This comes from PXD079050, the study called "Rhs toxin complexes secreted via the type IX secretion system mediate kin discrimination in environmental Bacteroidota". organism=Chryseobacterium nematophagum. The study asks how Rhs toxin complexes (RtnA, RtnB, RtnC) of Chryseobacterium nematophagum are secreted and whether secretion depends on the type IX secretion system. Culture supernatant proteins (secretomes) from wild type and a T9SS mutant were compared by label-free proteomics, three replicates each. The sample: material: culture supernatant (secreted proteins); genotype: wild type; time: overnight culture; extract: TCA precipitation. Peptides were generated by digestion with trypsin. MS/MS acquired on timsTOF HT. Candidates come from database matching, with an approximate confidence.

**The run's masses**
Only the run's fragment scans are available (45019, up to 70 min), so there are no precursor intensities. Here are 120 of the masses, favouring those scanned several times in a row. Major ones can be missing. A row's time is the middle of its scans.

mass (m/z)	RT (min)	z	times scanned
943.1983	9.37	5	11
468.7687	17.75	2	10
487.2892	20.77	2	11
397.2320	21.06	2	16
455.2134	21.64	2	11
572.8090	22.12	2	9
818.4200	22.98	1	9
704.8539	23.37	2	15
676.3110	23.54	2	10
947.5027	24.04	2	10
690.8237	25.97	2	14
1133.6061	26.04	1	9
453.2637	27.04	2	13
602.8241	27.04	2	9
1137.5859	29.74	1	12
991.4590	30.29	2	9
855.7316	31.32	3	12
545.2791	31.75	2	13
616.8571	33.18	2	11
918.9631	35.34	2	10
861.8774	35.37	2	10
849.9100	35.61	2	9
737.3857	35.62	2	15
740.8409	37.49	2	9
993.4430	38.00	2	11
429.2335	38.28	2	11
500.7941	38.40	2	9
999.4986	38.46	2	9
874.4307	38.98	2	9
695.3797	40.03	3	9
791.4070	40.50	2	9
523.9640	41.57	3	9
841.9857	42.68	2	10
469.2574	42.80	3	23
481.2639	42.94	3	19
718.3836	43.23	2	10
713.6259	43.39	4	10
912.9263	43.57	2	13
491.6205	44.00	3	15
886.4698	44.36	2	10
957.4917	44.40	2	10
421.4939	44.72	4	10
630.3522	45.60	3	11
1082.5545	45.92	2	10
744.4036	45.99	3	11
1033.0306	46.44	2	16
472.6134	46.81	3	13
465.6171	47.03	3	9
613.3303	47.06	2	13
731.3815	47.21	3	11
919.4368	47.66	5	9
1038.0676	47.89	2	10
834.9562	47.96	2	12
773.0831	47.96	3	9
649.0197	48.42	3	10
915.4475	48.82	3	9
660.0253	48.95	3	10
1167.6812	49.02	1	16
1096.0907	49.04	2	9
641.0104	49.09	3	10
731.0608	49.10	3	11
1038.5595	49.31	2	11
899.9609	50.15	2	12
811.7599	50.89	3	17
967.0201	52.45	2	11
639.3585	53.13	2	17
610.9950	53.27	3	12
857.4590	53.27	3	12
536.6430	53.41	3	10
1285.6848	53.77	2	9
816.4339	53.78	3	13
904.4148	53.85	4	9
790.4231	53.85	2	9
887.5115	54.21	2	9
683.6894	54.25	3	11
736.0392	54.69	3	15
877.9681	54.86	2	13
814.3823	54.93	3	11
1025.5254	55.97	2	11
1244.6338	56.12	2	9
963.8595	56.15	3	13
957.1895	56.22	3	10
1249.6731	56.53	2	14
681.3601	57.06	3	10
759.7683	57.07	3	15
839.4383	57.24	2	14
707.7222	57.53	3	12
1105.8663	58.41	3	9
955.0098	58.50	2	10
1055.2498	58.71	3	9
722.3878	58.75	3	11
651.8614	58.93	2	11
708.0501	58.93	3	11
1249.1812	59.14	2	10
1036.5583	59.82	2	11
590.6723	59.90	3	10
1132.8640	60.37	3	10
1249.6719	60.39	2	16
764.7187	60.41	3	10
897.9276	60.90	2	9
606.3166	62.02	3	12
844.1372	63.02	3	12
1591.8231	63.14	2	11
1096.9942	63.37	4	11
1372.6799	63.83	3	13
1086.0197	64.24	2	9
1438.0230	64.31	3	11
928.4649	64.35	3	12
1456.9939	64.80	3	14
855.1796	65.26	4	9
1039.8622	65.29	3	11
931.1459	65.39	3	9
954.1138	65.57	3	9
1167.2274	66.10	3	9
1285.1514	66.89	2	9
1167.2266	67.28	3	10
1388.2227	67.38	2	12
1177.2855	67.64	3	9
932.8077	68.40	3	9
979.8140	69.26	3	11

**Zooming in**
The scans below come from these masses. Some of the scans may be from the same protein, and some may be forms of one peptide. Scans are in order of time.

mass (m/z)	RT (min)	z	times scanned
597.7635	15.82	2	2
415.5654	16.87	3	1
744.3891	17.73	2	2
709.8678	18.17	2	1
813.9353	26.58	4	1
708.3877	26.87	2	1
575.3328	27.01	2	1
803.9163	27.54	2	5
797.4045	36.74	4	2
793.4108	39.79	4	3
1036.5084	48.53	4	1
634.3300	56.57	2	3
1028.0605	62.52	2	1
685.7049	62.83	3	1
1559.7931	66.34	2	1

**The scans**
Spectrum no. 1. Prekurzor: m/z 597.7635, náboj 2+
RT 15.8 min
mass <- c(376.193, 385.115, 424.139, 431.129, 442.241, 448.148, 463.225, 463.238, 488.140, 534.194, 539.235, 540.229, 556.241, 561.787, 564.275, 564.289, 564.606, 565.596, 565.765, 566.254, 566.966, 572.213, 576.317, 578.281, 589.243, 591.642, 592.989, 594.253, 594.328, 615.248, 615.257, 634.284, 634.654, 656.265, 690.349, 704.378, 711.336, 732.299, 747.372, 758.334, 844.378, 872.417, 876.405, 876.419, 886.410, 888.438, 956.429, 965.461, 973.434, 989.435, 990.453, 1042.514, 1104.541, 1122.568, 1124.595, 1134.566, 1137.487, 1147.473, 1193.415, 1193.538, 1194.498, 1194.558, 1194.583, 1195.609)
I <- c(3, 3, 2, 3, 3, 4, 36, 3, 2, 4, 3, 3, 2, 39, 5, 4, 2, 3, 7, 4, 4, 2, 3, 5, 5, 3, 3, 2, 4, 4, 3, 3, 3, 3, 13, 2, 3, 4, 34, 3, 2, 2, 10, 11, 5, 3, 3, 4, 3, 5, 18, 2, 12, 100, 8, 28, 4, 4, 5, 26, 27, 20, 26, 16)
Peak labels: 376.19 is y4, 431.13 is b4-NH3, 448.15 is b4, 463.23 is y5, 488.14 is b5-NH3, 565.77 is parent-CH4SO 2+, 589.24 is parent-NH3 2+, 690.35 is y7, 732.30 is b7, 747.37 is y8, 876.42 is y9, 973.43 is y10-NH3, 990.45 is y10, 1137.49 is y11
Interpretation: GM[+15.9949]NEGQVSGSGR, 99%
Protein: Dihydrolipoyllysine-residue succinyltransferase component of 2-oxoglutarate dehydrogenase complex (D1632_12020, A0A3M7L6J6)

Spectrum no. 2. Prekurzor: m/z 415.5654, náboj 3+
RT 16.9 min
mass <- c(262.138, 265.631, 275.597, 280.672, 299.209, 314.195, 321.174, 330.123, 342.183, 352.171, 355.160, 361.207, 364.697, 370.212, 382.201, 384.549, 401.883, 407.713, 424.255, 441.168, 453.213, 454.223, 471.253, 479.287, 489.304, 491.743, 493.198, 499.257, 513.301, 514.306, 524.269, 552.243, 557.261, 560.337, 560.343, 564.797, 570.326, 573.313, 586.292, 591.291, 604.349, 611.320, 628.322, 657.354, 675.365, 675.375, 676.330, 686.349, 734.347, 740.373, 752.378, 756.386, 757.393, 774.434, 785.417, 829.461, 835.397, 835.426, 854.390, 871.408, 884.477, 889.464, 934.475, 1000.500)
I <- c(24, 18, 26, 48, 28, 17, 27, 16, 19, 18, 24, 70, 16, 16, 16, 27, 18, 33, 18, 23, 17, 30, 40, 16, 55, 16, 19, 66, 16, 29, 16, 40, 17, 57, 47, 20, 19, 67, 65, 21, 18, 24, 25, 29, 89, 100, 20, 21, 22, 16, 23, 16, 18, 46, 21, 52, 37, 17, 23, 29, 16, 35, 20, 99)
Peak labels: 262.14 is y2, 280.67 is y5 2+, 299.21 is internal-AKV, 361.21 is y3, 454.22 is b4-NH3, 471.25 is b4, 489.30 is y4, 560.34 is y5, 564.80 is y10-NH3 2+, 570.33 is b5, 573.31 is y10 2+, 657.35 is y6-H2O, 675.37 is y6, 756.39 is b7, 774.43 is y7, 884.48 is b8, 889.46 is y8, 1000.50 is y9-NH3
Interpretation: VKQDVDAKVDK, 99%
Protein: Uncharacterized protein (D1631_03695, A0A3M7TCW2)

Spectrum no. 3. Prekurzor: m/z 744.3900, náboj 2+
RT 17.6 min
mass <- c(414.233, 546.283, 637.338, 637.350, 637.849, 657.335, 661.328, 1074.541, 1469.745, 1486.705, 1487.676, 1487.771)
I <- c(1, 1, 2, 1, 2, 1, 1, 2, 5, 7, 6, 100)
Peak labels: 414.23 is b4, 546.28 is y5, 637.34 is y12 2+, 1074.54 is y10, 1487.77 is parent
Interpretation: VDKAGDKIDEAAQK, 90%
Protein: Uncharacterized protein (D1631_03695, A0A3M7TCW2)

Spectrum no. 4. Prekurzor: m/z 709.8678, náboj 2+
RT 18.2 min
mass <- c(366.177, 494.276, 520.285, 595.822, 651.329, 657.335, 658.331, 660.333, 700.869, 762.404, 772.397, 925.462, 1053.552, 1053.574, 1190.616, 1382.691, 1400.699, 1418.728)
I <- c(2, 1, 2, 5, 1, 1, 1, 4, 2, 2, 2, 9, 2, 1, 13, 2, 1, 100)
Peak labels: 366.18 is b3, 494.28 is b4, 651.33 is y11-H2O 2+, 657.34 is b5, 660.33 is y11 2+, 762.40 is y7, 925.46 is y8, 1053.55 is y9, 1190.62 is y10, 1418.73 is parent
Interpretation: VEHKYEITNTGK, 90%
Protein: DUF1573 domain-containing protein (D1632_17555, A0A3M7L889)

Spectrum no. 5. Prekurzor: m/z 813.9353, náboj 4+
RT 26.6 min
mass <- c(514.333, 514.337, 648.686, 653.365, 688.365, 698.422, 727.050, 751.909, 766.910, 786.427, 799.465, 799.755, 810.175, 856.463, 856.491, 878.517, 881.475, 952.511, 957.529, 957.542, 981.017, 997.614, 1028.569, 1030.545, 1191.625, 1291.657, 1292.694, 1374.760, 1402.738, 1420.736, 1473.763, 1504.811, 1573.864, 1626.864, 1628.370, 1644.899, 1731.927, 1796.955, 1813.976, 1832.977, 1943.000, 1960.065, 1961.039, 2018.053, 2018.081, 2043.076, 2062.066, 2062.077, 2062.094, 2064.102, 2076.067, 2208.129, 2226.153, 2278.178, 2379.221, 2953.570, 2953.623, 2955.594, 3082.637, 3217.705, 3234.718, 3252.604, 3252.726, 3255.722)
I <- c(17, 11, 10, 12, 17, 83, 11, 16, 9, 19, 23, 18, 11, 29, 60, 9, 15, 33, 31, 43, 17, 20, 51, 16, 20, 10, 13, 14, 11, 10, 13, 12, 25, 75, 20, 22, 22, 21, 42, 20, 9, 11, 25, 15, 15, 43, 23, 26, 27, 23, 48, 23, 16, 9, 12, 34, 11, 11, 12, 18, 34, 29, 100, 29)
Peak labels: 514.33 is y5, 653.37 is internal-PVKQEA, 698.42 is y7, 751.91 is b14 2+, 799.47 is y8, 799.76 is b23 3+, 856.49 is y9, 881.48 is b8, 952.51 is b9, 957.54 is y10, 981.02 is b19 2+, 1028.57 is y11, 1191.63 is y12, 1292.69 is y13, 1402.74 is y14-H2O, 1420.74 is y14, 1573.86 is b15, 1626.86 is b16-H2O, 1644.90 is b16, 1731.93 is b17, 1832.98 is b18, 1943.00 is b19-H2O, 1961.04 is b19, 2062.08 is b20, 2076.07 is y21, 2208.13 is b21-NH3, 2278.18 is b22-H2O, 2379.22 is b23-H2O, 2953.57 is y29, 3082.64 is y30, 3252.73 is parent
Interpretation: VAEPVKQEAPKPVEAASTQTYATGTPSPAAKK, 99%
Protein: Dihydrolipoyllysine-residue succinyltransferase component of 2-oxoglutarate dehydrogenase complex (D1632_12020, A0A3M7L6J6)

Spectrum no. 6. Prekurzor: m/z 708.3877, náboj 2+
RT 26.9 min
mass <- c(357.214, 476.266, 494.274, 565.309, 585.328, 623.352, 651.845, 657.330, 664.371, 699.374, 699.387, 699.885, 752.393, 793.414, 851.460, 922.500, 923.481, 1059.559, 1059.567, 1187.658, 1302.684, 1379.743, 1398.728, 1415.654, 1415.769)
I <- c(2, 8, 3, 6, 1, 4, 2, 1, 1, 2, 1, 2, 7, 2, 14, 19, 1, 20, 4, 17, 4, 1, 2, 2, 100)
Peak labels: 357.21 is b3, 476.27 is b4-H2O, 494.27 is b4, 565.31 is b5, 585.33 is y10-H2O 2+, 623.35 is y5, 651.85 is y11 2+, 664.37 is b6, 699.37 is parent-H2O 2+, 752.39 is y6, 793.41 is b7, 851.46 is y7, 922.50 is y8, 1059.56 is y9, 1187.66 is y10, 1302.68 is y11, 1415.77 is parent
Interpretation: LDKHAVEYAITR, 99%
Protein: Small ribosomal subunit protein bS6 (rpsF, A0A3M7L809)

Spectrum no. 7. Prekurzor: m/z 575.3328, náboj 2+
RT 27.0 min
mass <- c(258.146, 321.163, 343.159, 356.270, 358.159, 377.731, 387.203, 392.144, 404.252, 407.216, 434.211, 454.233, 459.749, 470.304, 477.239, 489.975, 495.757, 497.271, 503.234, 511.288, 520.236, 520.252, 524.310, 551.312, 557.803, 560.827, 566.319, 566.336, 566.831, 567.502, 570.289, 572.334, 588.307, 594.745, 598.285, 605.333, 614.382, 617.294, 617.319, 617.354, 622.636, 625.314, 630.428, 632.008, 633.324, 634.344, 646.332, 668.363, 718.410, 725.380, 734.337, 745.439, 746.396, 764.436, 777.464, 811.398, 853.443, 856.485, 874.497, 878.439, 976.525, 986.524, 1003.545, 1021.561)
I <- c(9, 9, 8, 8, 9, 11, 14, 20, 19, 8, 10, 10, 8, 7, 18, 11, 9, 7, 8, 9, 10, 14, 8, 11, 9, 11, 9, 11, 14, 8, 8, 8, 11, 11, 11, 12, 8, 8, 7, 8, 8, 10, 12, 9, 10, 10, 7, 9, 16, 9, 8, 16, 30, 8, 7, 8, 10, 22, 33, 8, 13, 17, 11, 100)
Peak labels: 258.15 is y2-H2O, 358.16 is internal-EDL, 387.20 is b3-H2O, 392.14 is internal-FED, 404.25 is y3, 511.29 is y8 2+, 520.24 is b4, 566.32 is parent-H2O 2+, 605.33 is a5, 630.43 is y5, 633.32 is b5, 718.41 is a6, 745.44 is y6, 746.40 is b6, 856.49 is b7-H2O, 874.50 is b7, 986.52 is b8-NH3, 1003.55 is b8, 1021.56 is y8
Interpretation: KFEDLIKEK, 99%
Protein: Small ribosomal subunit protein bS6 (rpsF, A0A3M7L809)
Another precursor seems to contribute: ANIQGTLGYSK (2+), giving 454.23 is y4, 668.36 is y6, 725.38 is y7, 853.44 is y8

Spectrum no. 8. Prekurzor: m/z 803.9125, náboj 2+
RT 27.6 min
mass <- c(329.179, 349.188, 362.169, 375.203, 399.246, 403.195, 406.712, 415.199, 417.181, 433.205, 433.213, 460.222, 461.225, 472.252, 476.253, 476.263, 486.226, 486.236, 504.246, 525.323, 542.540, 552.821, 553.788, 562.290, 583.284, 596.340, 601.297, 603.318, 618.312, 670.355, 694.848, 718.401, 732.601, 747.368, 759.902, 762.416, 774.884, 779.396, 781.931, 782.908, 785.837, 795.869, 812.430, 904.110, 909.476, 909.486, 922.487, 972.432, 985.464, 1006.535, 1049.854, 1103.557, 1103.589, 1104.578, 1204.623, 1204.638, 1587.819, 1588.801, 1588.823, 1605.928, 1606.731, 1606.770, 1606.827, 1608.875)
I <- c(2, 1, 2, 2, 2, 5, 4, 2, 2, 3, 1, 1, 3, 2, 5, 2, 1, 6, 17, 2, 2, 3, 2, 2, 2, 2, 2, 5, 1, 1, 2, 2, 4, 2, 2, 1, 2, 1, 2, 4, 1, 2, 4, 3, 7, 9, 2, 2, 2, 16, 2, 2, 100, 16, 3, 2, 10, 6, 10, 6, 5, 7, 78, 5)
Peak labels: 362.17 is internal-YTP, 375.20 is a4, 403.20 is b4, 406.71 is y8 2+, 433.21 is internal-PAYT, 476.25 is a5, 486.24 is b5-H2O, 504.25 is b5, 583.28 is b6-H2O, 601.30 is b6, 618.31 is y6, 812.43 is y8, 909.48 is y9, 1006.54 is y10, 1103.59 is y11, 1204.64 is y12, 1606.83 is parent
Interpretation: APAYTPPPPPPSTGTR, 90%
Protein: Energy transducer TonB (D1631_17600, A0A3M7TJZ0)

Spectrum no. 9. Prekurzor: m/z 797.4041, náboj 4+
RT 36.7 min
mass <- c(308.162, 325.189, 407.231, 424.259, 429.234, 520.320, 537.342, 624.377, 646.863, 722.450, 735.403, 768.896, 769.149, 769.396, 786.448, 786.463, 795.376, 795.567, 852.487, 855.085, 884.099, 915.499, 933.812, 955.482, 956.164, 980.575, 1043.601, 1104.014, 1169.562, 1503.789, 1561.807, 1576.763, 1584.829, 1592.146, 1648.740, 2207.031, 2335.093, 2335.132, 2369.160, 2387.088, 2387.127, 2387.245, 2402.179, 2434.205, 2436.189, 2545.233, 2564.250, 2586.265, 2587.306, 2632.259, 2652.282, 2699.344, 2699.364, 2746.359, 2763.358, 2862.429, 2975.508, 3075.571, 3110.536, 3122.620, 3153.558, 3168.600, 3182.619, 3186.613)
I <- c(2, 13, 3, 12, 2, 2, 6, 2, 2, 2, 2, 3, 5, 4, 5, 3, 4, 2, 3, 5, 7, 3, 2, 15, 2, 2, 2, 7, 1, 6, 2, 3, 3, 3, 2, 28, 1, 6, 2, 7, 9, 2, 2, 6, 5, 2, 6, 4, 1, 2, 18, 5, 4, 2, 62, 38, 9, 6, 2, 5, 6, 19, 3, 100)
Peak labels: 308.16 is b3-NH3, 325.19 is b3, 407.23 is b4-NH3, 424.26 is b4, 429.23 is internal-VISE, 520.32 is b5-NH3, 537.34 is b5, 624.38 is b6, 735.40 is b7-H2O, 768.90 is y28 4+, 769.15 is y28 4+ isotope, 769.40 is y28 4+ 2nd isotope, 786.45 is y7, 852.49 is b8, 855.09 is y23 3+, 884.10 is y24 3+, 915.50 is y8, 980.58 is b9, 1043.60 is y9, 1104.01 is y20 2+, 1503.79 is y13, 2207.03 is y20, 2335.13 is y21, 2434.21 is y22, 2545.23 is y23-H2O, 2586.27 is y24-CH4SO, 2632.26 is y24-H2O, 2699.36 is y25-CH4SO, 2746.36 is y25-NH3, 2763.36 is y25, 2862.43 is y26, 2975.51 is y27, 3186.61 is parent
Interpretation: NPLVISEVKPGC[+57.0215]GC[+57.0215]TAPDFTKEPIM[+15.9949]PGKK, 90%
Protein: DUF1573 domain-containing protein (D1632_17555, A0A3M7L889)

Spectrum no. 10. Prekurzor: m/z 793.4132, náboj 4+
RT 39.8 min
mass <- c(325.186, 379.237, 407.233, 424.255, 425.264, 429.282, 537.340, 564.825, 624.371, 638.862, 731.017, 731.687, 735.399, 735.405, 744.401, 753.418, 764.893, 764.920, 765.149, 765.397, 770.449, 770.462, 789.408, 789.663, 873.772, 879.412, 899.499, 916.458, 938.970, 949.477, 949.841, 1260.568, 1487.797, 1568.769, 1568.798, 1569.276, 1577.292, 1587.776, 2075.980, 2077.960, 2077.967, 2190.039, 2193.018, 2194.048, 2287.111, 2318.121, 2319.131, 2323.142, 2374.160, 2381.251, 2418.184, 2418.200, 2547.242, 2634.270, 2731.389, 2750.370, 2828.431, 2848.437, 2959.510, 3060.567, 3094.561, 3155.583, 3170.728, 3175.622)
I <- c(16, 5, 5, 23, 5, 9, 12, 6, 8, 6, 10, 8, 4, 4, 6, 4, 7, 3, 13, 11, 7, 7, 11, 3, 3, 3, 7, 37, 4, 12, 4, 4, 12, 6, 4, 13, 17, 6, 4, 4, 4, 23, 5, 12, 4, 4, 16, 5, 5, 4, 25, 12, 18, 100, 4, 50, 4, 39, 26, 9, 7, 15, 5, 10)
Against scan 9, the neutral mass is about 15.96 Da lighter. The peaks in common include that scan's b3, b4, b5 and b6. Shifted by that mass, divided by the ion's charge: that scan's y13 to 1487.80, y21 to 2319.13, y22 to 2418.20, y27 to 2959.51, y28 4+ to 764.89.
Peak labels: 325.19 is b3, 407.23 is b4-NH3, 424.26 is b4, 429.28 is y4, 537.34 is b5, 564.83 is y10 2+, 624.37 is b6, 731.02 is y20 3+, 735.40 is y13-H2O 2+, 735.41 is b7-H2O, 744.40 is y13 2+, 753.42 is b7, 764.89 is y28 4+, 765.15 is y28 4+ isotope, 765.40 is y28 4+ 2nd isotope, 770.46 is y7, 899.50 is y8, 916.46 is y25 3+, 938.97 is y17 2+, 949.48 is y26 3+, 1487.80 is y13, 2075.98 is y19-H2O, 2319.13 is y21, 2418.20 is y22, 2547.24 is y23, 2634.27 is y24, 2828.43 is y26-H2O, 2959.51 is y27
Interpretation: NPLVISEVKPGC[+57.0215]GC[+57.0215]TAPDFTKEPIMPGKK, 99%
Protein: DUF1573 domain-containing protein (D1632_17555, A0A3M7L889)

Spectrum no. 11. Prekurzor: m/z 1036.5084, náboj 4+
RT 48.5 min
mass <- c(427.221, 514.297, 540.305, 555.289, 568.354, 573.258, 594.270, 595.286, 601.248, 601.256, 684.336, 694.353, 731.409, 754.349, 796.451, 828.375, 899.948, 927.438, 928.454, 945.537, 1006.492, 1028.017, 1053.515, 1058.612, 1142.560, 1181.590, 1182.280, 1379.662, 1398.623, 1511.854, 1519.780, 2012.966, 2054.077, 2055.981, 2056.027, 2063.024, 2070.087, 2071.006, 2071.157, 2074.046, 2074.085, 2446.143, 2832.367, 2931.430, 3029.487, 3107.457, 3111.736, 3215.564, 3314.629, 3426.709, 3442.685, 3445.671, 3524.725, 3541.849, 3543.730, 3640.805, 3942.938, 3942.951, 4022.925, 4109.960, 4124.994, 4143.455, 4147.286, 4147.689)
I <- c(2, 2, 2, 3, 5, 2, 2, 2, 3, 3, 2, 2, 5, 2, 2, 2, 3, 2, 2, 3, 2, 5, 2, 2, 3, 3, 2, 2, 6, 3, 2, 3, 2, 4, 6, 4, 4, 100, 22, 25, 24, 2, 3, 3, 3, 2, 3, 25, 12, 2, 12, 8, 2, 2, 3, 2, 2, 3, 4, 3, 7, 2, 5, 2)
Peak labels: 427.22 is y4-NH3, 601.25 is b6, 828.38 is b8, 899.95 is y18 2+, 927.44 is b9, 1053.52 is y30 3+, 2446.14 is y24, 2832.37 is y27, 2931.43 is y28, 3215.56 is y31, 3314.63 is y32, 3442.69 is y33, 3524.73 is y34-NH3, 3640.81 is y35
Interpretation: AEEGDVVQVGQVVC[+57.0215]LIDM[+15.9949]DAAKPEGSSSSVAEAPKQEAPK picked at isotope +1, 90%
Protein: Dihydrolipoyllysine-residue succinyltransferase component of 2-oxoglutarate dehydrogenase complex (D1632_12020, A0A3M7L6J6)

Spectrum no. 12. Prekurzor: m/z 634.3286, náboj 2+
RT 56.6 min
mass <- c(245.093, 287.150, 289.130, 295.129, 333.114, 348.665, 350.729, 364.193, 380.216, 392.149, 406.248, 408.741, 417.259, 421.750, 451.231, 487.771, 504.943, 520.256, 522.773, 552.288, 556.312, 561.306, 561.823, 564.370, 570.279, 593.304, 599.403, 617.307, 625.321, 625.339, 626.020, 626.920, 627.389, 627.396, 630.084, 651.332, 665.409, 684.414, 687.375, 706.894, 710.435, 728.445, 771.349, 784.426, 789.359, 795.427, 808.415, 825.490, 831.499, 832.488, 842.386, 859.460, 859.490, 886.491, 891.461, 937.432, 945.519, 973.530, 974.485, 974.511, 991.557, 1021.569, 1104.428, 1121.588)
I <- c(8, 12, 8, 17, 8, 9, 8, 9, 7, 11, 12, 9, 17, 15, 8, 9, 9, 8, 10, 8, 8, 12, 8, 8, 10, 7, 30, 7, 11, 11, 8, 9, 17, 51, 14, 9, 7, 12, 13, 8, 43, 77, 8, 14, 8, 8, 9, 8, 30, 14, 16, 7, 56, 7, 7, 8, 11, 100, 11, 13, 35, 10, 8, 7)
Peak labels: 287.15 is b2-NH3, 295.13 is y2, 392.15 is y3-NH3, 417.26 is b3, 552.29 is b9-NH3 2+, 599.40 is a5, 625.32 is parent-H2O 2+, 627.40 is b5, 710.44 is b6-H2O, 728.45 is b6, 859.49 is b7, 973.53 is b8
Interpretation: FRLPLTMNFE, 99%
Protein: Energy transducer TonB (D1631_17600, A0A3M7TJZ0)

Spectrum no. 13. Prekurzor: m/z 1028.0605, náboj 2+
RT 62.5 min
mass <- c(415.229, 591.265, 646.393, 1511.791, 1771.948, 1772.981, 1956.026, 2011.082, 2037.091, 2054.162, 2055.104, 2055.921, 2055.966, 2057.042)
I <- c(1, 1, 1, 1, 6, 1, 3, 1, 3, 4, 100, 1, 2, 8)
Peak labels: 646.39 is y5, 1771.95 is y16, 1956.03 is y18, 2055.10 is parent
Interpretation: VPSPGESITEVEIATWLVK, 60%
Protein: Dihydrolipoyllysine-residue succinyltransferase component of 2-oxoglutarate dehydrogenase complex (D1632_12020, A0A3M7L6J6), if the peptide is right

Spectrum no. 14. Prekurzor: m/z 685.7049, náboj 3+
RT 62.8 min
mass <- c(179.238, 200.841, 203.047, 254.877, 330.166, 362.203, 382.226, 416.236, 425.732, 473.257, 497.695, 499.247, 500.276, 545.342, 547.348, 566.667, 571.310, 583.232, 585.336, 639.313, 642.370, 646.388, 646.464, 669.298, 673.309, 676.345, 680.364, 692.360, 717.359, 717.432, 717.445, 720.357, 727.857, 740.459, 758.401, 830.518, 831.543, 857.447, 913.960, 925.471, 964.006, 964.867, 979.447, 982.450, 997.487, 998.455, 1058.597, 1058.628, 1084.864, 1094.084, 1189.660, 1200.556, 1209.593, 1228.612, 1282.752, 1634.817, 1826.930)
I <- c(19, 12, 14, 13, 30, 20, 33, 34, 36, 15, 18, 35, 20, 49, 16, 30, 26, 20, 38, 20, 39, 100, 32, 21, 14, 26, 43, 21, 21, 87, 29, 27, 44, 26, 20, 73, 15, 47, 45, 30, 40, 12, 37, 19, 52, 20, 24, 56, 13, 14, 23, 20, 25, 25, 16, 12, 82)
Peak labels: 330.17 is internal-ESI, 545.34 is y4, 585.34 is y10-H2O 2+, 646.39 is y5, 717.43 is y6, 830.52 is y7, 997.49 is b10, 1058.63 is y9
Interpretation: VPSPGESITEVEIATWLVK, 90%
Protein: Dihydrolipoyllysine-residue succinyltransferase component of 2-oxoglutarate dehydrogenase complex (D1632_12020, A0A3M7L6J6)

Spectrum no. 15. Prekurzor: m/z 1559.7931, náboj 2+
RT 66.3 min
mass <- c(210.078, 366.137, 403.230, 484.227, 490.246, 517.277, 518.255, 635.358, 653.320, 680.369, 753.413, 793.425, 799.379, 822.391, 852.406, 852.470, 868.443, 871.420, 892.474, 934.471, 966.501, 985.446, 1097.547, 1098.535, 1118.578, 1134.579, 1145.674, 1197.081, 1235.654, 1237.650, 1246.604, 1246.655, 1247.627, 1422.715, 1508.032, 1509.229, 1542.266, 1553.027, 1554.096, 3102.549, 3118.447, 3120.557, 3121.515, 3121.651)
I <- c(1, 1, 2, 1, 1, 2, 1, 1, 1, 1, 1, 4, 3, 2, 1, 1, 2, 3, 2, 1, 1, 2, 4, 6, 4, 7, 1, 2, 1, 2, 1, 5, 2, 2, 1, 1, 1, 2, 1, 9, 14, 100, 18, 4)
Peak labels: no ion series assigned
Interpretation: unassigned
Several fragments fit a peptide of similar m/z: AGFYGGVFANIPVASSFSVQPEVLYNGAGAK (2+), giving 403.23 is y5, 517.28 is y6, 793.43 is y8, 799.38 is b8, 1097.55 is b11, 1118.58 is y11

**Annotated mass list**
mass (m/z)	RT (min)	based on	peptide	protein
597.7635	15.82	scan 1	GM[+15.9949]NEGQVSGSGR	Dihydrolipoyllysine-residue succinyltransferase component of 2-oxoglutarate dehydrogenase complex (A0A3M7L6J6)
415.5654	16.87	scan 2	VKQDVDAKVDK	Uncharacterized protein (A0A3M7TCW2)
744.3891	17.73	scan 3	VDKAGDKIDEAAQK	Uncharacterized protein (A0A3M7TCW2)
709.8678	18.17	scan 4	VEHKYEITNTGK	DUF1573 domain-containing protein (A0A3M7L889)
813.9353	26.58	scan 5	VAEPVKQEAPKPVEAASTQTYATGTPSPAAKK	Dihydrolipoyllysine-residue succinyltransferase component of 2-oxoglutarate dehydrogenase complex (A0A3M7L6J6)
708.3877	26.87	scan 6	LDKHAVEYAITR	rpsF
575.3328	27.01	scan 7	KFEDLIKEK	rpsF
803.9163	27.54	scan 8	APAYTPPPPPPSTGTR	Energy transducer TonB (A0A3M7TJZ0)
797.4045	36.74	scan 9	NPLVISEVKPGC[+57.0215]GC[+57.0215]TAPDFTKEPIM[+15.9949]PGKK	DUF1573 domain-containing protein (A0A3M7L889)
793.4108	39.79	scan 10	NPLVISEVKPGC[+57.0215]GC[+57.0215]TAPDFTKEPIMPGKK	DUF1573 domain-containing protein (A0A3M7L889)
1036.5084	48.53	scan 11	AEEGDVVQVGQVVC[+57.0215]LIDM[+15.9949]DAAKPEGSSSSVAEAPKQEAPK picked at isotope +1	Dihydrolipoyllysine-residue succinyltransferase component of 2-oxoglutarate dehydrogenase complex (A0A3M7L6J6)
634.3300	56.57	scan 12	FRLPLTMNFE	Energy transducer TonB (A0A3M7TJZ0)
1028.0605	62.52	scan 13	VPSPGESITEVEIATWLVK (uncertain)	Dihydrolipoyllysine-residue succinyltransferase component of 2-oxoglutarate dehydrogenase complex (A0A3M7L6J6), if the peptide is right
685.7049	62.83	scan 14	VPSPGESITEVEIATWLVK	Dihydrolipoyllysine-residue succinyltransferase component of 2-oxoglutarate dehydrogenase complex (A0A3M7L6J6)
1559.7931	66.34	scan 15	unknown	-

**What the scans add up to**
- Scans 1, 5, 11 and 14: 4 peptides of Dihydrolipoyllysine-residue succinyltransferase component of 2-oxoglutarate dehydrogenase complex (D1632_12020, A0A3M7L6J6). These scans cover residues 8-26, 61-132 and 138-149 of its 416 residues. Scan 13 may belong here too.
- Scans 2 and 3: 2 peptides of Uncharacterized protein (D1631_03695, A0A3M7TCW2). These scans cover residues 58-79 of its 126 residues.
- Scans 4, 9 and 10: 2 peptides of DUF1573 domain-containing protein (D1632_17555, A0A3M7L889). These scans cover residues 86-126 of its 167 residues.
- Scans 6 and 7: 2 peptides of Small ribosomal subunit protein bS6 (rpsF, A0A3M7L809). These scans cover residues 25-33 and 93-104 of its 113 residues.
- Scans 8 and 12: 2 peptides of Energy transducer TonB (D1631_17600, A0A3M7TJZ0). These scans cover residues 149-164 and 271-280 of its 280 residues.